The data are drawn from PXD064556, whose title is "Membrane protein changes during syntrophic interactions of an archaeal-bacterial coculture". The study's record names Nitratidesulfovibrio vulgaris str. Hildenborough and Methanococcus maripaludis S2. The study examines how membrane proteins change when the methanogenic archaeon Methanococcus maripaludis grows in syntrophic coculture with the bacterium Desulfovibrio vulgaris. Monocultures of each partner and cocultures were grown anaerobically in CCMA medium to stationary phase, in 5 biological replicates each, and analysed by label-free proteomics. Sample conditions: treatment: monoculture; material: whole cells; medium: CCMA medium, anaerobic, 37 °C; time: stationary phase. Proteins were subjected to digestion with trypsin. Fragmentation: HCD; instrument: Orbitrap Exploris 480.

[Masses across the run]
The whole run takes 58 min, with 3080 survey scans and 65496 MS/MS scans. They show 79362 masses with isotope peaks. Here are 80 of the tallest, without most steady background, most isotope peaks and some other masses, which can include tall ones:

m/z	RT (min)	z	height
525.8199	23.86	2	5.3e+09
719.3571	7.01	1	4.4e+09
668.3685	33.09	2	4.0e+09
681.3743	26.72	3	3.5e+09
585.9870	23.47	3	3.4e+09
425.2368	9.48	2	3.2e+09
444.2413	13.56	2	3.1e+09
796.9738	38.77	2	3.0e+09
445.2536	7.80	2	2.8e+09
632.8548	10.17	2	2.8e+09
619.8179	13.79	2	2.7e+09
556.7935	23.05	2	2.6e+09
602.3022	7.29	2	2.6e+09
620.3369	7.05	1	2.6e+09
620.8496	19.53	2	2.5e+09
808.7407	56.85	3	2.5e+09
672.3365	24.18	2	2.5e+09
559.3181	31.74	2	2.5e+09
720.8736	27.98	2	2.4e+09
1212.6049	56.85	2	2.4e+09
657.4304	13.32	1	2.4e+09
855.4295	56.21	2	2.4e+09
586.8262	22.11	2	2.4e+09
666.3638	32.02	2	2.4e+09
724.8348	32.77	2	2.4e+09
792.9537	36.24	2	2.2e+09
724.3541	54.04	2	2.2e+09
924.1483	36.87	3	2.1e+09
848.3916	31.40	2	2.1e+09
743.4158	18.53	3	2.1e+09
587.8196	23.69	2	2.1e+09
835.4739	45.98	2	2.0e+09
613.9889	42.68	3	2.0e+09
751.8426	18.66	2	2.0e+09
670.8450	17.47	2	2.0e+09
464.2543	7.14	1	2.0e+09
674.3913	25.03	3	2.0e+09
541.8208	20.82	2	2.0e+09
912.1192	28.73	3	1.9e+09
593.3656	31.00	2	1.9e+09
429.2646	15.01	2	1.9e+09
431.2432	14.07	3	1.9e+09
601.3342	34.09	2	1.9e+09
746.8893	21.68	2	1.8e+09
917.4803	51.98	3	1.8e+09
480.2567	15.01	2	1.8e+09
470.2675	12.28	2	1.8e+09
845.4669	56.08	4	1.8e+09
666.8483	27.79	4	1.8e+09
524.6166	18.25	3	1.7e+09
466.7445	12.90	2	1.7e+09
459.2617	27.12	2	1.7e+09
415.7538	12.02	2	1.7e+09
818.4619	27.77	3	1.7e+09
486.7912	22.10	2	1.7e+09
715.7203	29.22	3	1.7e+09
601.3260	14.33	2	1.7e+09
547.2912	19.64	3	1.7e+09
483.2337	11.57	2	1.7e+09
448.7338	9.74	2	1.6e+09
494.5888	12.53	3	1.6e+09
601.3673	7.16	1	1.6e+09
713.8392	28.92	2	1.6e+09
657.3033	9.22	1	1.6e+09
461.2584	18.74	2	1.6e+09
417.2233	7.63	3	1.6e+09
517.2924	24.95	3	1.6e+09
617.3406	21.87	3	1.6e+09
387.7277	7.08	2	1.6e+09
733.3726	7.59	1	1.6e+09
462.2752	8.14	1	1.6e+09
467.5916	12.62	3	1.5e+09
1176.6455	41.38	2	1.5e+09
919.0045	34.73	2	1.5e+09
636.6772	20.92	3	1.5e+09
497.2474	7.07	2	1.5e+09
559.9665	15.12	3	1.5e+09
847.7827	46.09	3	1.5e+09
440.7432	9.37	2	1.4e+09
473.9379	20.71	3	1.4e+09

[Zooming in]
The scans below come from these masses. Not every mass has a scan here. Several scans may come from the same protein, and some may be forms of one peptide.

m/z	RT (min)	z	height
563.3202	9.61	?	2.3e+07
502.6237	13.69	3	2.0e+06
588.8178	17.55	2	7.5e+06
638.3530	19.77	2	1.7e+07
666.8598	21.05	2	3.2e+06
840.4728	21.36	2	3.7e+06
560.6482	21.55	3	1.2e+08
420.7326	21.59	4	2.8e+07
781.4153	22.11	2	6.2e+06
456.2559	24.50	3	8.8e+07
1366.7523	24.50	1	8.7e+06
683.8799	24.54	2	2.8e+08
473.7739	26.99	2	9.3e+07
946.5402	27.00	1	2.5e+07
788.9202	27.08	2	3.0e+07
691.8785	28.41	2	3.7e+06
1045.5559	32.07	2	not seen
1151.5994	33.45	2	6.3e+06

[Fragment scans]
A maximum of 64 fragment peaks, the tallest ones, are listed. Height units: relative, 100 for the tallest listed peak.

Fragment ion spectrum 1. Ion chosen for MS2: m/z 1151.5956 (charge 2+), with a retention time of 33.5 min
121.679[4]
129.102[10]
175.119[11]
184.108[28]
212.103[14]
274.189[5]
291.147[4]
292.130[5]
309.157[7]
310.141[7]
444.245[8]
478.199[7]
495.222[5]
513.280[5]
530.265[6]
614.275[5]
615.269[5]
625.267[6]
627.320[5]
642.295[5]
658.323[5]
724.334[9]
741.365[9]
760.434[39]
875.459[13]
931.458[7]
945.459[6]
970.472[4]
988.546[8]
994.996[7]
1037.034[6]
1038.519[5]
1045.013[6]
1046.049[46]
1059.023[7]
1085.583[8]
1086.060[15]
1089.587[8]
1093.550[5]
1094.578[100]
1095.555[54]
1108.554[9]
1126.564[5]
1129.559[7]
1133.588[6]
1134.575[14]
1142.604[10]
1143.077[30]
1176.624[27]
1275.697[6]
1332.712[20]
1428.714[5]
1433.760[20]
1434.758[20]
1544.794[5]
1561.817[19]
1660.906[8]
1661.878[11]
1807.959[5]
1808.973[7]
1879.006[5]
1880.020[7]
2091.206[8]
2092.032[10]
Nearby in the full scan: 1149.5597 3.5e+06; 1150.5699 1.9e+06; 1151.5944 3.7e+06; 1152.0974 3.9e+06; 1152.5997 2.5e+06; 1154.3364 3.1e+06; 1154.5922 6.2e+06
Best hit: NPPN[Deamidated]AFVQTGVSTIDGTNTLVR, 0.95
From: A-type ATP synthase subunit B (atpB, Q6LYE6)
Fragment ions:
121.679[4] = ?
129.102[10] = ?
175.119[11] = y1+
184.108[28] = a2+
212.103[14] = b2+
274.189[5] = y2+
291.147[4] = b3-H2O+
292.130[5] = b3-NH3+
309.157[7] = b3+
310.141[7] = PPN[Deamidated] internal
444.245[8] = ?
478.199[7] = b5-NH3+
495.222[5] = b5+
513.280[5] = ?
530.265[6] = PN[Deamidated]AFV internal
614.275[5] = ?
615.269[5] = ?
625.267[6] = b6-NH3+
627.320[5] = PPN[Deamidated]AFV internal
642.295[5] = b6+
658.323[5] = PN[Deamidated]AFVQ internal
724.334[9] = b7-NH3+
741.365[9] = b7+
760.434[39] = y7+
875.459[13] = y8+
931.458[7] = ?
945.459[6] = ?
970.472[4] = b9+
988.546[8] = y9+
994.996[7] = ?
1037.034[6] = y20-H2O++
1038.519[5] = ?
1045.013[6] = ?
1046.049[46] = y20++
1059.023[7] = ?
1085.583[8] = ?
1086.060[15] = y21-NH3++
1089.587[8] = y10+
1093.550[5] = ?
1094.578[100] = y21++
1095.555[54] = ?
1108.554[9] = b11-H2O+
1126.564[5] = b11+
1129.559[7] = ?
1133.588[6] = ?
1134.575[14] = ?
1142.604[10] = parent-H2O++
1143.077[30] = parent-NH3++
1176.624[27] = y11+
1275.697[6] = y12+
1332.712[20] = y13+
1428.714[5] = ?
1433.760[20] = y14+
1434.758[20] = y14+ isotope
1544.794[5] = y15-NH3+
1561.817[19] = y15+
1660.906[8] = y16+
1661.878[11] = ?
1807.959[5] = y17+
1808.973[7] = y17+ isotope
1879.006[5] = y18+
1880.020[7] = y18+ isotope
2091.206[8] = ?
2092.032[10] = ?

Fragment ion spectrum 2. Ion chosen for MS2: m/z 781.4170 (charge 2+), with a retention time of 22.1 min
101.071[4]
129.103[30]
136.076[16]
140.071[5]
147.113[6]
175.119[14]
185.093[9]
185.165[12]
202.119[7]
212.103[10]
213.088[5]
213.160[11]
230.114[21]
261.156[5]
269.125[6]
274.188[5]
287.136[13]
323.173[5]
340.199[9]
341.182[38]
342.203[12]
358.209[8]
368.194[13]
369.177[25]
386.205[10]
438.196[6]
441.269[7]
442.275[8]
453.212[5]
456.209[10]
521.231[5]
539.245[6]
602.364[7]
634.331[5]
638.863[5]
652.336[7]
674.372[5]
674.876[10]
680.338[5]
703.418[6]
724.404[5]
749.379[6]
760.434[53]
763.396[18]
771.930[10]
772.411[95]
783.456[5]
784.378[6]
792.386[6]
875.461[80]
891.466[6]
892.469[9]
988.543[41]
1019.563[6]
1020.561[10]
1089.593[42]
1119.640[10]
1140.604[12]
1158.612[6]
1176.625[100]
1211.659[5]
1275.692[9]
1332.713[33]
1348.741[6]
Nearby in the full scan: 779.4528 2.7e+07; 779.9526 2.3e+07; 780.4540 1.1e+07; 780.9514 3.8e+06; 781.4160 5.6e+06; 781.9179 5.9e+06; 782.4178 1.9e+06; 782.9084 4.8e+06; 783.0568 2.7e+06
Compared with scan 1, this peptide measures about 740.36 Da lighter. Shared peaks include that scan's y2+, y7+, y8+, y9+, y10+, y11+, y12+ and y13+. Shifted by that mass: that scan's b9+ to 230.114 (b2+ here), b11+ to 386.205 (b4+ here).
Best hit: QTGVSTIDGTNTLVR, 0.99
From: A-type ATP synthase subunit B (atpB, Q6LYE6)
Fragment ions:
101.071[4] = a1+
129.103[30] = ?
136.076[16] = ?
140.071[5] = ?
147.113[6] = ?
175.119[14] = y1+
185.093[9] = ?
185.165[12] = LV-CO internal
202.119[7] = a2+
212.103[10] = b2-H2O+
213.088[5] = b2-NH3+
213.160[11] = LV internal
230.114[21] = b2+
261.156[5] = ?
269.125[6] = b3-H2O+
274.188[5] = y2+
287.136[13] = b3+
323.173[5] = ?
340.199[9] = ?
341.182[38] = ?
342.203[12] = ?
358.209[8] = a4+
368.194[13] = b4-H2O+
369.177[25] = b4-NH3+
386.205[10] = b4+
438.196[6] = ?
441.269[7] = ?
442.275[8] = ?
453.212[5] = ?
456.209[10] = b5-NH3+
521.231[5] = ?
539.245[6] = ?
602.364[7] = y5+
634.331[5] = ?
638.863[5] = ?
652.336[7] = ?
674.372[5] = ?
674.876[10] = ?
680.338[5] = ?
703.418[6] = y6+
724.404[5] = ?
749.379[6] = ?
760.434[53] = y7+
763.396[18] = ?
771.930[10] = ?
772.411[95] = parent-H2O++
783.456[5] = ?
784.378[6] = ?
792.386[6] = ?
875.461[80] = y8+
891.466[6] = ?
892.469[9] = ?
988.543[41] = y9+
1019.563[6] = ?
1020.561[10] = ?
1089.593[42] = y10+
1119.640[10] = ?
1140.604[12] = ?
1158.612[6] = y11-H2O+
1176.625[100] = y11+
1211.659[5] = ?
1275.692[9] = y12+
1332.713[33] = y13+
1348.741[6] = ?

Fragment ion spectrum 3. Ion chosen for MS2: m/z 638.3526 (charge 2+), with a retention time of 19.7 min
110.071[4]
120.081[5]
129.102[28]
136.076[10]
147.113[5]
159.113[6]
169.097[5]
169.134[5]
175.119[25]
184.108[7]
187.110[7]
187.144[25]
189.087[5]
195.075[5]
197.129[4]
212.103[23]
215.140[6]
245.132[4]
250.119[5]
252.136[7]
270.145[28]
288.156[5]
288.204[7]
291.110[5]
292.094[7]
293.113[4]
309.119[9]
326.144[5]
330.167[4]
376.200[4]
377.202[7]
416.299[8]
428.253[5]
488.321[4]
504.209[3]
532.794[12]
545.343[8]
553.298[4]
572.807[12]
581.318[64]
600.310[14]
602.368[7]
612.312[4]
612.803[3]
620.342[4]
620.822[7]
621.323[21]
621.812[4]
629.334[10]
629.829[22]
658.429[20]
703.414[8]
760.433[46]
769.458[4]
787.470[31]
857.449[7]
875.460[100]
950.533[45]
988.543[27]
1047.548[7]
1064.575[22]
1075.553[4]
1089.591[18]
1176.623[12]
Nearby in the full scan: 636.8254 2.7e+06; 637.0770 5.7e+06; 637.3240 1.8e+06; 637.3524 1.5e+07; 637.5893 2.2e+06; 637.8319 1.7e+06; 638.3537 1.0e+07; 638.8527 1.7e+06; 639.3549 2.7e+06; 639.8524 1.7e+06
Relative to scan 2, the neutral mass is about 286.13 Da lighter. The peaks in common include scan 2's y1+, y5+, y6+, y7+, y8+, y9+, y10+ and y11+.
Best hit: VSTIDGTNTLVR, 0.99
From: A-type ATP synthase subunit B (atpB, Q6LYE6)
Fragment ions:
110.071[4] = ?
120.081[5] = ?
129.102[28] = ?
136.076[10] = ?
147.113[5] = ?
159.113[6] = a2+
169.097[5] = b2-H2O+
169.134[5] = ?
175.119[25] = y1+
184.108[7] = ?
187.110[7] = b2+
187.144[25] = TI-CO internal
189.087[5] = ST internal
195.075[5] = ?
197.129[4] = TI-H2O internal
212.103[23] = ?
215.140[6] = TI internal
245.132[4] = ?
250.119[5] = ?
252.136[7] = ?
270.145[28] = b3-H2O+
288.156[5] = b3+
288.204[7] = ?
291.110[5] = ?
292.094[7] = ?
293.113[4] = ?
309.119[9] = ?
326.144[5] = ?
330.167[4] = TID internal
376.200[4] = ?
377.202[7] = ?
416.299[8] = ?
428.253[5] = NTLV internal
488.321[4] = y4+
504.209[3] = ?
532.794[12] = ?
545.343[8] = ?
553.298[4] = ?
572.807[12] = ?
581.318[64] = ?
600.310[14] = ?
602.368[7] = y5+
612.312[4] = ?
612.803[3] = ?
620.342[4] = ?
620.822[7] = ?
621.323[21] = ?
621.812[4] = ?
629.334[10] = ?
629.829[22] = parent-NH3++
658.429[20] = ?
703.414[8] = y6+
760.433[46] = y7+
769.458[4] = ?
787.470[31] = ?
857.449[7] = y8-H2O+
875.460[100] = y8+
950.533[45] = ?
988.543[27] = y9+
1047.548[7] = ?
1064.575[22] = ?
1075.553[4] = ?
1089.591[18] = y10+
1176.623[12] = y11+

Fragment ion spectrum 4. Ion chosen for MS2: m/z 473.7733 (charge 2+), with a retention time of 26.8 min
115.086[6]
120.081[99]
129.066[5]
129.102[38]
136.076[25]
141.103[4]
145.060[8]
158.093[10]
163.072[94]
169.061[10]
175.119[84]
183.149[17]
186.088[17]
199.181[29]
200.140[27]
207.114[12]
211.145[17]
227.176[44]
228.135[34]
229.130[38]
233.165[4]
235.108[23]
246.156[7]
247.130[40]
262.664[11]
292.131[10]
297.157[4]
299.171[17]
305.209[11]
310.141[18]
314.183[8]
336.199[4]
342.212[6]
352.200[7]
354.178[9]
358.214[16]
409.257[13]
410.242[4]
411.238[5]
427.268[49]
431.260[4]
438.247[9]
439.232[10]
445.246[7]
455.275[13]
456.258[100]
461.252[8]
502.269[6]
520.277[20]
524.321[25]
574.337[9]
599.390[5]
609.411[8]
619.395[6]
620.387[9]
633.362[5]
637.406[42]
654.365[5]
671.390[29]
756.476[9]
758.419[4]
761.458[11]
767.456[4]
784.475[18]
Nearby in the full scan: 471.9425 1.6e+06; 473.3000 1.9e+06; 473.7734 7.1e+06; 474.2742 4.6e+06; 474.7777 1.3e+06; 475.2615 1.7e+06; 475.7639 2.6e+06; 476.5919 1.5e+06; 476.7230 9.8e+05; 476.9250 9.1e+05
Best hit: GQKIPIFSG, 0.99
From: A-type ATP synthase subunit B (atpB, Q6LYE6)
Fragment ions:
115.086[6] = ?
120.081[99] = Imm-F
129.066[5] = ?
129.102[38] = ?
136.076[25] = ?
141.103[4] = ?
145.060[8] = y2-H2O+
158.093[10] = a2+
163.072[94] = y2+
169.061[10] = b2-NH3+
175.119[84] = ?
183.149[17] = IP-CO internal
186.088[17] = b2+
199.181[29] = ?
200.140[27] = ?
207.114[12] = FS-CO internal
211.145[17] = IP internal
227.176[44] = ?
228.135[34] = ?
229.130[38] = ?
233.165[4] = ?
235.108[23] = FS internal
246.156[7] = ?
247.130[40] = ?
262.664[11] = b5++
292.131[10] = y3-H2O+
297.157[4] = b3-NH3+
299.171[17] = ?
305.209[11] = ?
310.141[18] = y3+
314.183[8] = b3+
336.199[4] = ?
342.212[6] = ?
352.200[7] = ?
354.178[9] = ?
358.214[16] = PIF internal
409.257[13] = b4-H2O+
410.242[4] = b4-NH3+
411.238[5] = ?
427.268[49] = b4+
431.260[4] = ?
438.247[9] = ?
439.232[10] = ?
445.246[7] = PIFS internal
455.275[13] = ?
456.258[100] = ?
461.252[8] = ?
502.269[6] = y5-H2O+
520.277[20] = y5+
524.321[25] = b5+
574.337[9] = ?
599.390[5] = ?
609.411[8] = a6+
619.395[6] = b6-H2O+
620.387[9] = ?
633.362[5] = y6+
637.406[42] = b6+
654.365[5] = ?
671.390[29] = ?
756.476[9] = a7+
758.419[4] = ?
761.458[11] = y7+
767.456[4] = ?
784.475[18] = b7+

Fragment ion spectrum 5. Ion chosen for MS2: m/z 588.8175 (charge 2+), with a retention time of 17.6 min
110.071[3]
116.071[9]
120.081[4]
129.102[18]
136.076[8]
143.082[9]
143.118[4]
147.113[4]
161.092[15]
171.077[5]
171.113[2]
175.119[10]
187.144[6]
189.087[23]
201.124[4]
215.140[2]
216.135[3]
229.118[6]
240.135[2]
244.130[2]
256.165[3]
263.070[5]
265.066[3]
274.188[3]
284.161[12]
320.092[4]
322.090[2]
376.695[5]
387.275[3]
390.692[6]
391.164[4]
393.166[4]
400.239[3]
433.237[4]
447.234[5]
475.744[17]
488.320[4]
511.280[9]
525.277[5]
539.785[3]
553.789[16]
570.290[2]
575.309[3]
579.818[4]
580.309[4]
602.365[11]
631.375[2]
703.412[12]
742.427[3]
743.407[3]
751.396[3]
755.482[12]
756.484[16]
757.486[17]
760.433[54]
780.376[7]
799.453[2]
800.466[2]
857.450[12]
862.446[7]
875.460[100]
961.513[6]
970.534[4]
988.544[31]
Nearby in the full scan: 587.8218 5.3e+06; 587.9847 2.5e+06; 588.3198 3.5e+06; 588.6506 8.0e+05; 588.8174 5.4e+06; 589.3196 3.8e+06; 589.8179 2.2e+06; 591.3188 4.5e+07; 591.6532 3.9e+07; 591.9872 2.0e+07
Against scan 3, the neutral mass is about 99.07 Da lighter. Recurring here: scan 3's y1+, y4+, y5+, y6+, y7+, y8+ and y9+. Moved by the same mass: scan 3's b3+ to 189.087 (b2+ here).
Best hit: STIDGTNTLVR, 0.99
From: A-type ATP synthase subunit B (atpB, Q6LYE6)
Fragment ions:
110.071[3] = ?
116.071[9] = ?
120.081[4] = ?
129.102[18] = ?
136.076[8] = ?
143.082[9] = ?
143.118[4] = ?
147.113[4] = ?
161.092[15] = a2+
171.077[5] = b2-H2O+
171.113[2] = ?
175.119[10] = y1+
187.144[6] = TI-CO internal
189.087[23] = b2+
201.124[4] = ID-CO internal
215.140[2] = TI internal
216.135[3] = ?
229.118[6] = ID internal
240.135[2] = ?
244.130[2] = ?
256.165[3] = ?
263.070[5] = ?
265.066[3] = ?
274.188[3] = y2+
284.161[12] = b3-H2O+
320.092[4] = ?
322.090[2] = ?
376.695[5] = ?
387.275[3] = y3+
390.692[6] = ?
391.164[4] = ?
393.166[4] = ?
400.239[3] = ?
433.237[4] = ?
447.234[5] = ?
475.744[17] = ?
488.320[4] = y4+
511.280[9] = ?
525.277[5] = ?
539.785[3] = ?
553.789[16] = ?
570.290[2] = ?
575.309[3] = ?
579.818[4] = ?
580.309[4] = ?
602.365[11] = y5+
631.375[2] = ?
703.412[12] = y6+
742.427[3] = y7-H2O+
743.407[3] = y7-NH3+
751.396[3] = ?
755.482[12] = ?
756.484[16] = ?
757.486[17] = ?
760.433[54] = y7+
780.376[7] = ?
799.453[2] = ?
800.466[2] = ?
857.450[12] = y8-H2O+
862.446[7] = ?
875.460[100] = y8+
961.513[6] = ?
970.534[4] = y9-H2O+
988.544[31] = y9+

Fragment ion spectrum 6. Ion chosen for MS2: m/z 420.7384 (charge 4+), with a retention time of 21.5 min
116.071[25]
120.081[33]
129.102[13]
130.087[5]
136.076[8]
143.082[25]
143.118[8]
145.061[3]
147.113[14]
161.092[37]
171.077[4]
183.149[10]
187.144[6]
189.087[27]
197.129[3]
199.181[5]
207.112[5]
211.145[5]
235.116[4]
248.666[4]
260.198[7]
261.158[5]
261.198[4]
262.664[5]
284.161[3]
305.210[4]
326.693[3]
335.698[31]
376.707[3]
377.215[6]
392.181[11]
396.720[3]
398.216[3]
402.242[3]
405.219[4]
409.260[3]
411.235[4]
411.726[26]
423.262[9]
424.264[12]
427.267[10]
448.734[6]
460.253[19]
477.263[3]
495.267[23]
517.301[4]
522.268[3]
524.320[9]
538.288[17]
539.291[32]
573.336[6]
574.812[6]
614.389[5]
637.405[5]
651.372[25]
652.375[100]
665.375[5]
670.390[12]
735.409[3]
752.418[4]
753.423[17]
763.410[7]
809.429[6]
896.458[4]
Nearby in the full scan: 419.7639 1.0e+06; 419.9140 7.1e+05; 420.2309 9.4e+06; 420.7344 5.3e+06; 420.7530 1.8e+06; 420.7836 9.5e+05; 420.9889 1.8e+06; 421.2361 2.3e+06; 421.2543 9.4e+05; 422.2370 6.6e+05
Against scan 4, the neutral mass is about 733.39 Da heavier. The peaks in common include scan 4's b4+, b5+, b5++ and b6+. Shifted by that mass: that scan's y2+ to 896.458 (y9+ here).
Best hit: GQKIPIFSGSGLPHNK, 0.99
From: A-type ATP synthase subunit B (atpB, Q6LYE6)
Fragment ions:
116.071[25] = ?
120.081[33] = Imm-F
129.102[13] = y1-H2O+
130.087[5] = y1-NH3+
136.076[8] = ?
143.082[25] = ?
143.118[8] = ?
145.061[3] = ?
147.113[14] = y1+
161.092[37] = ?
171.077[4] = ?
183.149[10] = ?
187.144[6] = ?
189.087[27] = ?
197.129[3] = ?
199.181[5] = ?
207.112[5] = ?
211.145[5] = ?
235.116[4] = ?
248.666[4] = ?
260.198[7] = ?
261.158[5] = y2+
261.198[4] = ?
262.664[5] = b5++
284.161[3] = ?
305.210[4] = ?
326.693[3] = ?
335.698[31] = ?
376.707[3] = y7++
377.215[6] = ?
392.181[11] = ?
396.720[3] = ?
398.216[3] = y3+
402.242[3] = ?
405.219[4] = y8++
409.260[3] = b4-H2O+
411.235[4] = ?
411.726[26] = ?
423.262[9] = ?
424.264[12] = ?
427.267[10] = b4+
448.734[6] = y9++
460.253[19] = ?
477.263[3] = ?
495.267[23] = y4+
517.301[4] = ?
522.268[3] = y10++
524.320[9] = b5+
538.288[17] = ?
539.291[32] = ?
573.336[6] = ?
574.812[6] = ?
614.389[5] = ?
637.405[5] = b6+
651.372[25] = ?
652.375[100] = ?
665.375[5] = y6+
670.390[12] = ?
735.409[3] = ?
752.418[4] = ?
753.423[17] = ?
763.410[7] = ?
809.429[6] = y8+
896.458[4] = y9+
Further peaks fit a co-eluting peptide: STLDYLK (2+, m/z 420.23): 189.087 (b2+), 260.198 (y2+), 423.262 (y3+), 538.288 (y4+), 651.372 (y5+), 752.418 (y6+)

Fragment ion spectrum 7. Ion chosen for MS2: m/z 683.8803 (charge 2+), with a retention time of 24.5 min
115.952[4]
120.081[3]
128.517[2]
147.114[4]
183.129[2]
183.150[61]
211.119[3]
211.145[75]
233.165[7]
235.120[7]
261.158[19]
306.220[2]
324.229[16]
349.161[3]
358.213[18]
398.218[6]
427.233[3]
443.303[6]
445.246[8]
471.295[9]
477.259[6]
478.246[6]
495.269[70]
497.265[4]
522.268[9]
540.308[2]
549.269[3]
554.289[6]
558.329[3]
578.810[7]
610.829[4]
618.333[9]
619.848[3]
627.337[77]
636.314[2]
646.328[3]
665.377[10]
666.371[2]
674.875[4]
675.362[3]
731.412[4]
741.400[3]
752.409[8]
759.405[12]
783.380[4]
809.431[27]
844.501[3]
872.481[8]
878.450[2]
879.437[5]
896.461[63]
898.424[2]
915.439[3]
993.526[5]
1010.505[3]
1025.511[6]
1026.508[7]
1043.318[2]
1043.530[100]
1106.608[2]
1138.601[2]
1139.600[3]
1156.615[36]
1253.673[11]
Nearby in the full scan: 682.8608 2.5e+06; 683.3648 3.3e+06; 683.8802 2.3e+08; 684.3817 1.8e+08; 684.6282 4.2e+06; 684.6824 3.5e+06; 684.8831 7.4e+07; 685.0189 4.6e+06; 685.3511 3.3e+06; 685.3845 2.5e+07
Against scan 6, this peptide measures about 313.18 Da lighter. Recurring here: that scan's y1+, y2+, y3+, y4+, y6+, y8+, y9+ and y10++. Shifted by that mass: that scan's b5+ to 211.145 (b2+ here), b6+ to 324.229 (b3+ here).
Best hit: IPIFSGSGLPHNK, 0.99
From: A-type ATP synthase subunit B (atpB, Q6LYE6)
Fragment ions:
115.952[4] = ?
120.081[3] = Imm-F
128.517[2] = ?
147.114[4] = y1+
183.129[2] = ?
183.150[61] = a2+
211.119[3] = ?
211.145[75] = b2+
233.165[7] = ?
235.120[7] = PH internal
261.158[19] = y2+
306.220[2] = b3-H2O+
324.229[16] = b3+
349.161[3] = PHN internal
358.213[18] = PIF internal
398.218[6] = y3+
427.233[3] = ?
443.303[6] = a4+
445.246[8] = PIFS internal
471.295[9] = b4+
477.259[6] = y4-H2O+
478.246[6] = y4-NH3+
495.269[70] = y4+
497.265[4] = ?
522.268[9] = y10++
540.308[2] = ?
549.269[3] = ?
554.289[6] = ?
558.329[3] = b5+
578.810[7] = y11++
610.829[4] = b12++
618.333[9] = y12-H2O++
619.848[3] = ?
627.337[77] = y12++
636.314[2] = ?
646.328[3] = ?
665.377[10] = y6+
666.371[2] = ?
674.875[4] = parent-H2O++
675.362[3] = parent-NH3++
731.412[4] = a8+
741.400[3] = b8-H2O+
752.409[8] = y7+
759.405[12] = b8+
783.380[4] = ?
809.431[27] = y8+
844.501[3] = a9+
872.481[8] = b9+
878.450[2] = y9-H2O+
879.437[5] = y9-NH3+
896.461[63] = y9+
898.424[2] = ?
915.439[3] = ?
993.526[5] = ?
1010.505[3] = ?
1025.511[6] = y10-H2O+
1026.508[7] = y10-NH3+
1043.318[2] = ?
1043.530[100] = y10+
1106.608[2] = b11+
1138.601[2] = y11-H2O+
1139.600[3] = y11-NH3+
1156.615[36] = y11+
1253.673[11] = y12+

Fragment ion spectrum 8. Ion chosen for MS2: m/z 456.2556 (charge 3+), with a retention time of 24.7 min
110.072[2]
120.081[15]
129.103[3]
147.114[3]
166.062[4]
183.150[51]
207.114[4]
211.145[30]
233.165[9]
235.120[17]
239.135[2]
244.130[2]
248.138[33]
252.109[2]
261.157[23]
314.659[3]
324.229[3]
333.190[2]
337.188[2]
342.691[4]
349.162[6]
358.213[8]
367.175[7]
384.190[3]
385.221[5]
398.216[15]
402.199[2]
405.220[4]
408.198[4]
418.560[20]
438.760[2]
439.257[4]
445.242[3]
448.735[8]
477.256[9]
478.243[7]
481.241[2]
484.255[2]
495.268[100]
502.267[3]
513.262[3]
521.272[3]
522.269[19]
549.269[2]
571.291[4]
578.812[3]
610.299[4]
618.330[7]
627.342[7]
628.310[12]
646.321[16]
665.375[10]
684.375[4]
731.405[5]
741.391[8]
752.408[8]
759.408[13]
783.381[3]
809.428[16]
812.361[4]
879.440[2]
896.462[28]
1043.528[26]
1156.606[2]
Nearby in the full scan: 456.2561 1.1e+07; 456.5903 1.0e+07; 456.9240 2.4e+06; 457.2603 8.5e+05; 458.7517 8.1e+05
Same neutral mass as scan 7, in a different charge state and at about the same time. Shared peaks include scan 7's y7+, y8+, y9+, y10+, y10++, y11+, y11++ and y12++.
Best hit: IPIFSGSGLPHNK, 0.99
From: A-type ATP synthase subunit B (atpB, Q6LYE6)
Fragment ions:
110.072[2] = Imm-H
120.081[15] = Imm-F
129.103[3] = y1-H2O+
147.114[3] = y1+
166.062[4] = ?
183.150[51] = a2+
207.114[4] = ?
211.145[30] = b2+
233.165[9] = ?
235.120[17] = PH internal
239.135[2] = ?
244.130[2] = y2-NH3+
248.138[33] = y4++
252.109[2] = HN internal
261.157[23] = y2+
314.659[3] = ?
324.229[3] = b3+
333.190[2] = y6++
337.188[2] = ?
342.691[4] = ?
349.162[6] = PHN internal
358.213[8] = PIF internal
367.175[7] = ?
384.190[3] = ?
385.221[5] = ?
398.216[15] = y3+
402.199[2] = ?
405.220[4] = y8++
408.198[4] = ?
418.560[20] = y12+++
438.760[2] = ?
439.257[4] = ?
445.242[3] = ?
448.735[8] = y9++
477.256[9] = y4-H2O+
478.243[7] = y4-NH3+
481.241[2] = ?
484.255[2] = ?
495.268[100] = y4+
502.267[3] = PIFSG internal
513.262[3] = y10-H2O++
521.272[3] = ?
522.269[19] = y10++
549.269[2] = ?
571.291[4] = ?
578.812[3] = y11++
610.299[4] = ?
618.330[7] = y12-H2O++
627.342[7] = y12++
628.310[12] = ?
646.321[16] = ?
665.375[10] = y6+
684.375[4] = b7-H2O+
731.405[5] = ?
741.391[8] = b8-H2O+
752.408[8] = y7+
759.408[13] = b8+
783.381[3] = ?
809.428[16] = y8+
812.361[4] = ?
879.440[2] = y9-NH3+
896.462[28] = y9+
1043.528[26] = y10+
1156.606[2] = y11+

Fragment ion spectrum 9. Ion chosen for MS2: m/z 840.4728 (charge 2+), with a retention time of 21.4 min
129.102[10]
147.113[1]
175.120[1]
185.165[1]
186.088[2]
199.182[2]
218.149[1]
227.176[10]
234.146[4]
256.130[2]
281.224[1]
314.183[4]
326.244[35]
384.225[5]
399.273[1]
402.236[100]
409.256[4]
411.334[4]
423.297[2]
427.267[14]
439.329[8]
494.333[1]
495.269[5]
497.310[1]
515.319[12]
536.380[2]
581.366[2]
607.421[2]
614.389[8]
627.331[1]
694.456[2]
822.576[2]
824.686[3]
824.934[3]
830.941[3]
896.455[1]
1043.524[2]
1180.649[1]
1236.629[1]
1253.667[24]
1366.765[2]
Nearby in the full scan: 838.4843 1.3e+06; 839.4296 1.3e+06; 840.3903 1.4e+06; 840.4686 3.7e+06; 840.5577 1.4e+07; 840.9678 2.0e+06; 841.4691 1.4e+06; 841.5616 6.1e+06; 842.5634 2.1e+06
Same neutral mass as scan 6, in a different charge state and at about the same time. Shared peaks include scan 6's b4+, y1+, y4+ and y9+.
Best hit: GQKIPIFSGSGLPHNK, 0.90
From: A-type ATP synthase subunit B (atpB, Q6LYE6)
Fragment ions:
129.102[10] = y1-H2O+
147.113[1] = y1+
175.120[1] = ?
185.165[1] = ?
186.088[2] = b2+
199.182[2] = ?
218.149[1] = ?
227.176[10] = ?
234.146[4] = ?
256.130[2] = ?
281.224[1] = ?
314.183[4] = b3+
326.244[35] = ?
384.225[5] = ?
399.273[1] = a4+
402.236[100] = ?
409.256[4] = b4-H2O+
411.334[4] = ?
423.297[2] = ?
427.267[14] = b4+
439.329[8] = ?
494.333[1] = ?
495.269[5] = y4+
497.310[1] = ?
515.319[12] = ?
536.380[2] = ?
581.366[2] = ?
607.421[2] = ?
614.389[8] = ?
627.331[1] = y12++
694.456[2] = ?
822.576[2] = ?
824.686[3] = ?
824.934[3] = ?
830.941[3] = ?
896.455[1] = y9+
1043.524[2] = y10+
1180.649[1] = ?
1236.629[1] = y12-NH3+
1253.667[24] = y12+
1366.765[2] = y13+

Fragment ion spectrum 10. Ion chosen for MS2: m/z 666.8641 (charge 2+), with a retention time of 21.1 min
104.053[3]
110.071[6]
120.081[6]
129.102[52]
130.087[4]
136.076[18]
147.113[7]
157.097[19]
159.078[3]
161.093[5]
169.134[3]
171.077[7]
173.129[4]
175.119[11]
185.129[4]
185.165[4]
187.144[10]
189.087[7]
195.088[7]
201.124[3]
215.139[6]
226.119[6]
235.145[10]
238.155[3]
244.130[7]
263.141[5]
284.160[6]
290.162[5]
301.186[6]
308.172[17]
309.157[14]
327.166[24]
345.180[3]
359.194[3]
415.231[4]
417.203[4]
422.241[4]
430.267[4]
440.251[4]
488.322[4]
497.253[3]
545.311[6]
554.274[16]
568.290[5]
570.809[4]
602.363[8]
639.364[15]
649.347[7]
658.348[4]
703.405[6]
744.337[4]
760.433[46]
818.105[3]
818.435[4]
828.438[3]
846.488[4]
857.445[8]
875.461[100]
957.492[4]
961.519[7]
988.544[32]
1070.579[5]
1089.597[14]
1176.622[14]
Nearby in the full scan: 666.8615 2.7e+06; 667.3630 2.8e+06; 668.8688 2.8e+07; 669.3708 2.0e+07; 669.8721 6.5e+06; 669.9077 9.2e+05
Compared with scan 3, this peptide measures about 57.02 Da heavier. Recurring here: scan 3's y4+, y5+, y6+, y7+, y8+, y9+, y10+ and y11+. Shifted by that mass: that scan's b2+ to 244.130 (b3+ here), b3+ to 345.180 (b4+ here).
Best hit: GVSTIDGTNTLVR, 0.99
From: A-type ATP synthase subunit B (atpB, Q6LYE6)
Fragment ions:
104.053[3] = ?
110.071[6] = ?
120.081[6] = ?
129.102[52] = a2+
130.087[4] = ?
136.076[18] = ?
147.113[7] = ?
157.097[19] = b2+
159.078[3] = GT internal
161.093[5] = ST-CO internal
169.134[3] = ?
171.077[7] = ST-H2O internal
173.129[4] = ?
175.119[11] = y1+
185.129[4] = ?
185.165[4] = ?
187.144[10] = TI-CO internal
189.087[7] = ST internal
195.088[7] = ?
201.124[3] = ?
215.139[6] = TI internal
226.119[6] = b3-H2O+
235.145[10] = ?
238.155[3] = ?
244.130[7] = b3+
263.141[5] = ?
284.160[6] = ?
290.162[5] = ?
301.186[6] = ?
308.172[17] = ?
309.157[14] = ?
327.166[24] = b4-H2O+
345.180[3] = b4+
359.194[3] = ?
415.231[4] = ?
417.203[4] = ?
422.241[4] = ?
430.267[4] = ?
440.251[4] = b5-H2O+
488.322[4] = y4+
497.253[3] = ?
545.311[6] = ?
554.274[16] = ?
568.290[5] = ?
570.809[4] = ?
602.363[8] = y5+
639.364[15] = ?
649.347[7] = ?
658.348[4] = parent-NH3++
703.405[6] = y6+
744.337[4] = ?
760.433[46] = y7+
818.105[3] = ?
818.435[4] = ?
828.438[3] = ?
846.488[4] = ?
857.445[8] = y8-H2O+
875.461[100] = y8+
957.492[4] = ?
961.519[7] = ?
988.544[32] = y9+
1070.579[5] = ?
1089.597[14] = y10+
1176.622[14] = y11+

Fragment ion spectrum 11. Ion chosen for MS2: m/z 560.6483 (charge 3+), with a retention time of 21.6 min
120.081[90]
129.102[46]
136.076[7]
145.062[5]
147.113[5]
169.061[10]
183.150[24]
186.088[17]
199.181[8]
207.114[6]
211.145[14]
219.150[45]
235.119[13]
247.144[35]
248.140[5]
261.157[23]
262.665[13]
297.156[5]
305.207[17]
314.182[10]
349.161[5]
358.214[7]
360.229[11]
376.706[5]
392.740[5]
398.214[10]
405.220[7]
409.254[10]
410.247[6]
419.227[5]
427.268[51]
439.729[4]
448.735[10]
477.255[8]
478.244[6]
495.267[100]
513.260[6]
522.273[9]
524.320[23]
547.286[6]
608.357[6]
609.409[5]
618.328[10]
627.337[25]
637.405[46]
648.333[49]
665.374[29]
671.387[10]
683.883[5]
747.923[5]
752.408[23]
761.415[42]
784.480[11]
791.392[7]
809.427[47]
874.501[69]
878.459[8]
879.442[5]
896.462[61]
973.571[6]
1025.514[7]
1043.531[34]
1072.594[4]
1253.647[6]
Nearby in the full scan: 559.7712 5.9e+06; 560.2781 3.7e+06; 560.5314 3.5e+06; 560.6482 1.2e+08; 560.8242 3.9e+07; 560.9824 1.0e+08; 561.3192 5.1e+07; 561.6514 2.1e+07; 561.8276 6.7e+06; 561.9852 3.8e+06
Same neutral mass as scan 6, at another charge and at about the same time. The peaks in common include scan 6's y4+, y6+, y7++, y8+, y8++, y9+, y9++ and y10++.
Best hit: GQKIPIFSGSGLPHNK, 0.99
From: A-type ATP synthase subunit B (atpB, Q6LYE6)
Fragment ions:
120.081[90] = Imm-F
129.102[46] = y1-H2O+
136.076[7] = ?
145.062[5] = SG internal
147.113[5] = y1+
169.061[10] = b2-NH3+
183.150[24] = IP-CO internal
186.088[17] = b2+
199.181[8] = ?
207.114[6] = ?
211.145[14] = IP internal
219.150[45] = ?
235.119[13] = PH internal
247.144[35] = ?
248.140[5] = y4++
261.157[23] = y2+
262.665[13] = b5++
297.156[5] = b3-NH3+
305.207[17] = ?
314.182[10] = b3+
349.161[5] = PHN internal
358.214[7] = PIF internal
360.229[11] = ?
376.706[5] = y7++
392.740[5] = b7++
398.214[10] = y3+
405.220[7] = y8++
409.254[10] = b4-H2O+
410.247[6] = b4-NH3+
419.227[5] = ?
427.268[51] = b4+
439.729[4] = y9-H2O++
448.735[10] = y9++
477.255[8] = y4-H2O+
478.244[6] = y4-NH3+
495.267[100] = y4+
513.260[6] = y10-H2O++
522.273[9] = y10++
524.320[23] = b5+
547.286[6] = ?
608.357[6] = y5+
609.409[5] = a6+
618.328[10] = y12-H2O++
627.337[25] = y12++
637.405[46] = b6+
648.333[49] = ?
665.374[29] = y6+
671.387[10] = ?
683.883[5] = y13++
747.923[5] = y14++
752.408[23] = y7+
761.415[42] = ?
784.480[11] = b7+
791.392[7] = ?
809.427[47] = y8+
874.501[69] = ?
878.459[8] = y9-H2O+
879.442[5] = y9-NH3+
896.462[61] = y9+
973.571[6] = ?
1025.514[7] = y10-H2O+
1043.531[34] = y10+
1072.594[4] = b11+
1253.647[6] = ?

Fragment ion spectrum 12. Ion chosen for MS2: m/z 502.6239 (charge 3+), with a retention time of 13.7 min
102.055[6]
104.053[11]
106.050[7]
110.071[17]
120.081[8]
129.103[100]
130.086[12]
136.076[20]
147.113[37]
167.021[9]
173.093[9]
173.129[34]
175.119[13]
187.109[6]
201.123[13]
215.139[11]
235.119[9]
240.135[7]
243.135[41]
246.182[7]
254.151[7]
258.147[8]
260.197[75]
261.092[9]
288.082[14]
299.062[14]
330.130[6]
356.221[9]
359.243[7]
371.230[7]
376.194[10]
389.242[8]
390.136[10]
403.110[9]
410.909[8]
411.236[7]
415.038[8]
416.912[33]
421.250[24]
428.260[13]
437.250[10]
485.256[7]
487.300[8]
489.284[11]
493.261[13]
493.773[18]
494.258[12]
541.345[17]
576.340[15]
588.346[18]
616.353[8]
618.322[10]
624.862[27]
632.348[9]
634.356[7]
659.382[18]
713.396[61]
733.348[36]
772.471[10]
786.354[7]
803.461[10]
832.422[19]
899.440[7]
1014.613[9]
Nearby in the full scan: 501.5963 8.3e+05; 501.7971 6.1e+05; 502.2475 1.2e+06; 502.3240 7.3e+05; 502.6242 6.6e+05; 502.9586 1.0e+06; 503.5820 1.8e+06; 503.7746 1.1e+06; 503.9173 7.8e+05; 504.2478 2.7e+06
Best hit: SGLPHNKLATQIAR, 0.99
From: A-type ATP synthase subunit B (atpB, Q6LYE6)
Fragment ions:
102.055[6] = ?
104.053[11] = ?
106.050[7] = ?
110.071[17] = Imm-H
120.081[8] = ?
129.103[100] = ?
130.086[12] = ?
136.076[20] = ?
147.113[37] = ?
167.021[9] = ?
173.093[9] = ?
173.129[34] = ?
175.119[13] = y1+
187.109[6] = ?
201.123[13] = ?
215.139[11] = ?
235.119[9] = ?
240.135[7] = b3-H2O+
243.135[41] = ?
246.182[7] = ?
254.151[7] = ?
258.147[8] = b3+
260.197[75] = ?
261.092[9] = ?
288.082[14] = ?
299.062[14] = ?
330.130[6] = ?
356.221[9] = ?
359.243[7] = y3+
371.230[7] = ?
376.194[10] = ?
389.242[8] = ?
390.136[10] = ?
403.110[9] = ?
410.909[8] = ?
411.236[7] = ?
415.038[8] = ?
416.912[33] = y11+++
421.250[24] = ?
428.260[13] = ?
437.250[10] = ?
485.256[7] = ?
487.300[8] = y4+
489.284[11] = ?
493.261[13] = ?
493.773[18] = ?
494.258[12] = ?
541.345[17] = ?
576.340[15] = y10++
588.346[18] = y5+
616.353[8] = y11-NH3++
618.322[10] = ?
624.862[27] = y11++
632.348[9] = ?
634.356[7] = ?
659.382[18] = y6+
713.396[61] = ?
733.348[36] = ?
772.471[10] = y7+
786.354[7] = ?
803.461[10] = ?
832.422[19] = ?
899.440[7] = ?
1014.613[9] = y9+

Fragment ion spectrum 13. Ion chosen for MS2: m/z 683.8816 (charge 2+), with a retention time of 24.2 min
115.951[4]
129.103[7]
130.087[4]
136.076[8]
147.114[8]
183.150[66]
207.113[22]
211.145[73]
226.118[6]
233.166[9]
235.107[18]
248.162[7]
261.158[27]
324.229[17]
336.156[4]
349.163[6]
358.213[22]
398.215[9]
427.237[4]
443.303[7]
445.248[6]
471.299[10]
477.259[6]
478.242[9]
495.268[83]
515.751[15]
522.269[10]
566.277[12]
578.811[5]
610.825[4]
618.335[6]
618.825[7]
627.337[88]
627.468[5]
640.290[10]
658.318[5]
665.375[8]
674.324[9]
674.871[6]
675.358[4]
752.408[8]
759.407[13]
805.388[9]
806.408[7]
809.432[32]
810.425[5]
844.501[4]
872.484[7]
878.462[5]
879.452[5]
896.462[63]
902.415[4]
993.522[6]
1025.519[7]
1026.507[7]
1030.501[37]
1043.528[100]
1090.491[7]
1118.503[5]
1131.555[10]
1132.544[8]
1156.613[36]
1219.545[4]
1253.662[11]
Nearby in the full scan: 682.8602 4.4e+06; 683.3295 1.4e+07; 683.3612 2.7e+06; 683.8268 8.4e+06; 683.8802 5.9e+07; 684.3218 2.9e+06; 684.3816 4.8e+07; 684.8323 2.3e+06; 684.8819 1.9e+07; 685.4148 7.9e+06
The same precursor as scan 7 and at about the same time. Recurring here: scan 7's y8+, y9+, y10+, y10++, y11+, y11++, y12+ and y12++.
Best hit: IPIFSGSGLPHNK, 0.99
From: A-type ATP synthase subunit B (atpB, Q6LYE6)
Fragment ions:
115.951[4] = ?
129.103[7] = y1-H2O+
130.087[4] = y1-NH3+
136.076[8] = ?
147.114[8] = y1+
183.150[66] = a2+
207.113[22] = FS-CO internal
211.145[73] = b2+
226.118[6] = ?
233.166[9] = ?
235.107[18] = FS internal
248.162[7] = ?
261.158[27] = y2+
324.229[17] = b3+
336.156[4] = ?
349.163[6] = PHN internal
358.213[22] = PIF internal
398.215[9] = y3+
427.237[4] = ?
443.303[7] = a4+
445.248[6] = PIFS internal
471.299[10] = b4+
477.259[6] = y4-H2O+
478.242[9] = y4-NH3+
495.268[83] = y4+
515.751[15] = ?
522.269[10] = y10++
566.277[12] = ?
578.811[5] = y11++
610.825[4] = b12++
618.335[6] = y12-H2O++
618.825[7] = y12-NH3++
627.337[88] = y12++
627.468[5] = ?
640.290[10] = ?
658.318[5] = ?
665.375[8] = y6+
674.324[9] = ?
674.871[6] = parent-H2O++
675.358[4] = parent-NH3++
752.408[8] = y7+
759.407[13] = b8+
805.388[9] = ?
806.408[7] = ?
809.432[32] = y8+
810.425[5] = ?
844.501[4] = a9+
872.484[7] = b9+
878.462[5] = ?
879.452[5] = ?
896.462[63] = y9+
902.415[4] = ?
993.522[6] = ?
1025.519[7] = y10-H2O+
1026.507[7] = y10-NH3+
1030.501[37] = ?
1043.528[100] = y10+
1090.491[7] = ?
1118.503[5] = ?
1131.555[10] = ?
1132.544[8] = ?
1156.613[36] = y11+
1219.545[4] = ?
1253.662[11] = y12+

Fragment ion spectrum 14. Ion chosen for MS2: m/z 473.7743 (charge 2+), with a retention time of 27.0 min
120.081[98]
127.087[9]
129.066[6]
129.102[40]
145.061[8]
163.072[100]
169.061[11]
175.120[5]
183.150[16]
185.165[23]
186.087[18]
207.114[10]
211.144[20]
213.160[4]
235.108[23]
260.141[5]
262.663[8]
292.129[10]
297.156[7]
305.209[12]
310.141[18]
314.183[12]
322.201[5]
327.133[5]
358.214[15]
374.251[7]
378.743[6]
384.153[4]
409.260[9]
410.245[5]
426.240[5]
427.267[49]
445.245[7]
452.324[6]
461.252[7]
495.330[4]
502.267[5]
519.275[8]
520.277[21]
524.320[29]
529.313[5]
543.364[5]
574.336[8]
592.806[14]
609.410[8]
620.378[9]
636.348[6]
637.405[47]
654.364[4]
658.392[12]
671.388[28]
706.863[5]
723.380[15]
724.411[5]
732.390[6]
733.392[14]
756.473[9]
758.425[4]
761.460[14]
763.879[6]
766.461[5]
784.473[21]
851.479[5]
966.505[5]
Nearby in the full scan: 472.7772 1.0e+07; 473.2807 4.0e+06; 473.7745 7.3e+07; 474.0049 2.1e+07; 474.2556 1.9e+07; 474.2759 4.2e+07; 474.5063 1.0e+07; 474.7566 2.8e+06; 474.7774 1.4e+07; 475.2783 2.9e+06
Same precursor as scan 4 and at about the same time. Recurring here: that scan's b5+, b5++, b6+, b7+, y2+, y3+, y5+ and y7+.
Best hit: GQKIPIFSG, 0.99
From: A-type ATP synthase subunit B (atpB, Q6LYE6)
Fragment ions:
120.081[98] = Imm-F
127.087[9] = ?
129.066[6] = ?
129.102[40] = ?
145.061[8] = y2-H2O+
163.072[100] = y2+
169.061[11] = b2-NH3+
175.120[5] = ?
183.150[16] = IP-CO internal
185.165[23] = ?
186.087[18] = b2+
207.114[10] = FS-CO internal
211.144[20] = IP internal
213.160[4] = ?
235.108[23] = FS internal
260.141[5] = ?
262.663[8] = b5++
292.129[10] = y3-H2O+
297.156[7] = b3-NH3+
305.209[12] = ?
310.141[18] = y3+
314.183[12] = b3+
322.201[5] = ?
327.133[5] = ?
358.214[15] = PIF internal
374.251[7] = ?
378.743[6] = ?
384.153[4] = ?
409.260[9] = b4-H2O+
410.245[5] = b4-NH3+
426.240[5] = ?
427.267[49] = b4+
445.245[7] = PIFS internal
452.324[6] = KIPI internal
461.252[7] = ?
495.330[4] = ?
502.267[5] = y5-H2O+
519.275[8] = ?
520.277[21] = y5+
524.320[29] = b5+
529.313[5] = ?
543.364[5] = ?
574.336[8] = ?
592.806[14] = ?
609.410[8] = a6+
620.378[9] = b6-NH3+
636.348[6] = ?
637.405[47] = b6+
654.364[4] = ?
658.392[12] = ?
671.388[28] = ?
706.863[5] = ?
723.380[15] = ?
724.411[5] = ?
732.390[6] = ?
733.392[14] = ?
756.473[9] = a7+
758.425[4] = ?
761.460[14] = y7+
763.879[6] = ?
766.461[5] = b7-H2O+
784.473[21] = b7+
851.479[5] = ?
966.505[5] = ?

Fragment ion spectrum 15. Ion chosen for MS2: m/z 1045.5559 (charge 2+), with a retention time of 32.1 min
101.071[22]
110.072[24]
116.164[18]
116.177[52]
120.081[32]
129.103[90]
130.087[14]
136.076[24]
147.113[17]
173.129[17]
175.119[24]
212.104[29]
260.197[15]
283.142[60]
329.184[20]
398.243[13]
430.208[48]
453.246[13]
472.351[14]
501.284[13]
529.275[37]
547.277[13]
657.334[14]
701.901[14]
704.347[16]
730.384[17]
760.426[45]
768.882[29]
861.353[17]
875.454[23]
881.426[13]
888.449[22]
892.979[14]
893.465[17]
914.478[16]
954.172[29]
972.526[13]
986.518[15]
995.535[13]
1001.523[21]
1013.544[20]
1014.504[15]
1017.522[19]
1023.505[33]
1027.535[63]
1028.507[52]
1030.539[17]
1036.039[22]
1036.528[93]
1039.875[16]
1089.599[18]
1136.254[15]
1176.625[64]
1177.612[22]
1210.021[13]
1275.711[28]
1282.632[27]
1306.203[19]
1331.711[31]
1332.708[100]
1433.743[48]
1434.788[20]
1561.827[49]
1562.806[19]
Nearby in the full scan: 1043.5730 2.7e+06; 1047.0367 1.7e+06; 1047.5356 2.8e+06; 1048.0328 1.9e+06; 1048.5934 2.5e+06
Against scan 2, the neutral mass is about 528.28 Da heavier. Recurring here: scan 2's y1+, y7+, y8+, y10+, y11+, y12+ and y13+. Moved by the same mass: scan 2's b4+ to 914.478 (b9+ here).
Best hit: PNAFVQTGVSTIDGTNTLVR, 0.99
From: A-type ATP synthase subunit B (atpB, Q6LYE6)
Fragment ions:
101.071[22] = Imm-Q
110.072[24] = ?
116.164[18] = ?
116.177[52] = ?
120.081[32] = Imm-F
129.103[90] = ?
130.087[14] = ?
136.076[24] = ?
147.113[17] = ?
173.129[17] = ?
175.119[24] = y1+
212.104[29] = b2+
260.197[15] = ?
283.142[60] = b3+
329.184[20] = VQT internal
398.243[13] = ?
430.208[48] = b4+
453.246[13] = ?
472.351[14] = ?
501.284[13] = a5+
529.275[37] = b5+
547.277[13] = ?
657.334[14] = b6+
701.901[14] = ?
704.347[16] = ?
730.384[17] = ?
760.426[45] = y7+
768.882[29] = ?
861.353[17] = ?
875.454[23] = y8+
881.426[13] = ?
888.449[22] = ?
892.979[14] = ?
893.465[17] = ?
914.478[16] = b9+
954.172[29] = ?
972.526[13] = ?
986.518[15] = ?
995.535[13] = ?
1001.523[21] = b10+
1013.544[20] = ?
1014.504[15] = ?
1017.522[19] = ?
1023.505[33] = ?
1027.535[63] = ?
1028.507[52] = ?
1030.539[17] = ?
1036.039[22] = ?
1036.528[93] = parent-H2O++
1039.875[16] = ?
1089.599[18] = y10+
1136.254[15] = ?
1176.625[64] = y11+
1177.612[22] = ?
1210.021[13] = ?
1275.711[28] = y12+
1282.632[27] = ?
1306.203[19] = ?
1331.711[31] = ?
1332.708[100] = y13+
1433.743[48] = y14+
1434.788[20] = ?
1561.827[49] = y15+
1562.806[19] = ?

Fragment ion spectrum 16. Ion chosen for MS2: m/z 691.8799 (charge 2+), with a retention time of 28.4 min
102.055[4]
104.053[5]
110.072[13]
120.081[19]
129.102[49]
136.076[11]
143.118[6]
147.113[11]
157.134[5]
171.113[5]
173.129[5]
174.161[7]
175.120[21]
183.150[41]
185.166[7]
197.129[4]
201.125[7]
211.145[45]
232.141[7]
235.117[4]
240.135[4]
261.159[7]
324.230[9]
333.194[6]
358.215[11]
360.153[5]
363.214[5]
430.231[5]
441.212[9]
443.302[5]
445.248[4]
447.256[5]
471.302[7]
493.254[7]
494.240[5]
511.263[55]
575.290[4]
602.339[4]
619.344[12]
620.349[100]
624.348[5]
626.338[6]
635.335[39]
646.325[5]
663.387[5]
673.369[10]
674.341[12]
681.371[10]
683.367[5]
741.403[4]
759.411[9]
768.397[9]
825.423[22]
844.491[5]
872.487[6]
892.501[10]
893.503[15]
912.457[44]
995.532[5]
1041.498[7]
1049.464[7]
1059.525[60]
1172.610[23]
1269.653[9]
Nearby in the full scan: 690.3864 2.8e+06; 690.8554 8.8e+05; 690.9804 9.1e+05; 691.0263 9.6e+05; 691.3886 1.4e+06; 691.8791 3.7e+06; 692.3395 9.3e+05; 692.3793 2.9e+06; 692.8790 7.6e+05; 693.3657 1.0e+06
Relative to scan 13, the neutral mass is about 16.00 Da heavier. Shared peaks include that scan's b2+, b3+, b4+, b8+, b9+, y1+ and y2+. Moved by the same mass: that scan's y4+ to 511.263, y6+ to 681.371, y7+ to 768.397, y8+ to 825.423, y9+ to 912.457.
Best hit: IPIFSGSGLPH[Oxidation]NK, 0.60; alternatively IPIFSGSGLP[Oxidation]HNK, 0.15
These differ only in where the modification sits.
From: A-type ATP synthase subunit B (atpB, Q6LYE6), if the peptide is right
Fragment ions, assuming the first:
102.055[4] = ?
104.053[5] = ?
110.072[13] = Imm-H
120.081[19] = Imm-F
129.102[49] = y1-H2O+
136.076[11] = ?
143.118[6] = GL-CO internal
147.113[11] = y1+
157.134[5] = ?
171.113[5] = GL internal
173.129[5] = ?
174.161[7] = ?
175.120[21] = ?
183.150[41] = a2+
185.166[7] = ?
197.129[4] = ?
201.125[7] = ?
211.145[45] = b2+
232.141[7] = ?
235.117[4] = ?
240.135[4] = ?
261.159[7] = y2+
324.230[9] = b3+
333.194[6] = ?
358.215[11] = PIF internal
360.153[5] = ?
363.214[5] = ?
430.231[5] = ?
441.212[9] = ?
443.302[5] = a4+
445.248[4] = PIFS internal
447.256[5] = ?
471.302[7] = b4+
493.254[7] = y4-H2O+
494.240[5] = y4-NH3+
511.263[55] = y4+
575.290[4] = ?
602.339[4] = ?
619.344[12] = ?
620.349[100] = ?
624.348[5] = y5+
626.338[6] = ?
635.335[39] = y12++
646.325[5] = ?
663.387[5] = ?
673.369[10] = ?
674.341[12] = ?
681.371[10] = y6+
683.367[5] = parent-NH3++
741.403[4] = ?
759.411[9] = b8+
768.397[9] = y7+
825.423[22] = y8+
844.491[5] = a9+
872.487[6] = b9+
892.501[10] = ?
893.503[15] = ?
912.457[44] = y9+
995.532[5] = ?
1041.498[7] = ?
1049.464[7] = ?
1059.525[60] = y10+
1172.610[23] = y11+
1269.653[9] = y12+

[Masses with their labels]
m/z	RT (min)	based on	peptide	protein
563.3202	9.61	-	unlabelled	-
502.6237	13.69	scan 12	SGLPHNKLATQIAR	atpB
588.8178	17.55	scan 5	STIDGTNTLVR	atpB
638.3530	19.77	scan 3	VSTIDGTNTLVR	atpB
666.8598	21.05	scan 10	GVSTIDGTNTLVR	atpB
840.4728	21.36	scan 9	GQKIPIFSGSGLPHNK	atpB
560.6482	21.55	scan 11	GQKIPIFSGSGLPHNK	atpB
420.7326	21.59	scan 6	GQKIPIFSGSGLPHNK	atpB
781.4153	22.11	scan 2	QTGVSTIDGTNTLVR	atpB
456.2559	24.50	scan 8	IPIFSGSGLPHNK	atpB
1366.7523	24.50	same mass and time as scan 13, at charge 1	IPIFSGSGLPHNK	atpB
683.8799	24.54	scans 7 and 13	IPIFSGSGLPHNK	atpB
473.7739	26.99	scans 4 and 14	GQKIPIFSG	atpB
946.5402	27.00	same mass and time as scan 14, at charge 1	GQKIPIFSG	atpB
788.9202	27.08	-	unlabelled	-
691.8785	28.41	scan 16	IPIFSGSGLPH[Oxidation]NK (uncertain)	atpB, if the peptide is right
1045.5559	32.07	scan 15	PNAFVQTGVSTIDGTNTLVR	atpB
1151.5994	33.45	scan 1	NPPN[Deamidated]AFVQTGVSTIDGTNTLVR	atpB

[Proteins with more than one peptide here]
- Scans 1, 2, 3, 4, 5, 6, 7, 8, 9, 10, 11, 12, 13, 14 and 15: 10 peptides of A-type ATP synthase subunit B (atpB, Q6LYE6). These scans cover residues 127-171 of its 462 residues. Scan 16 may belong here too.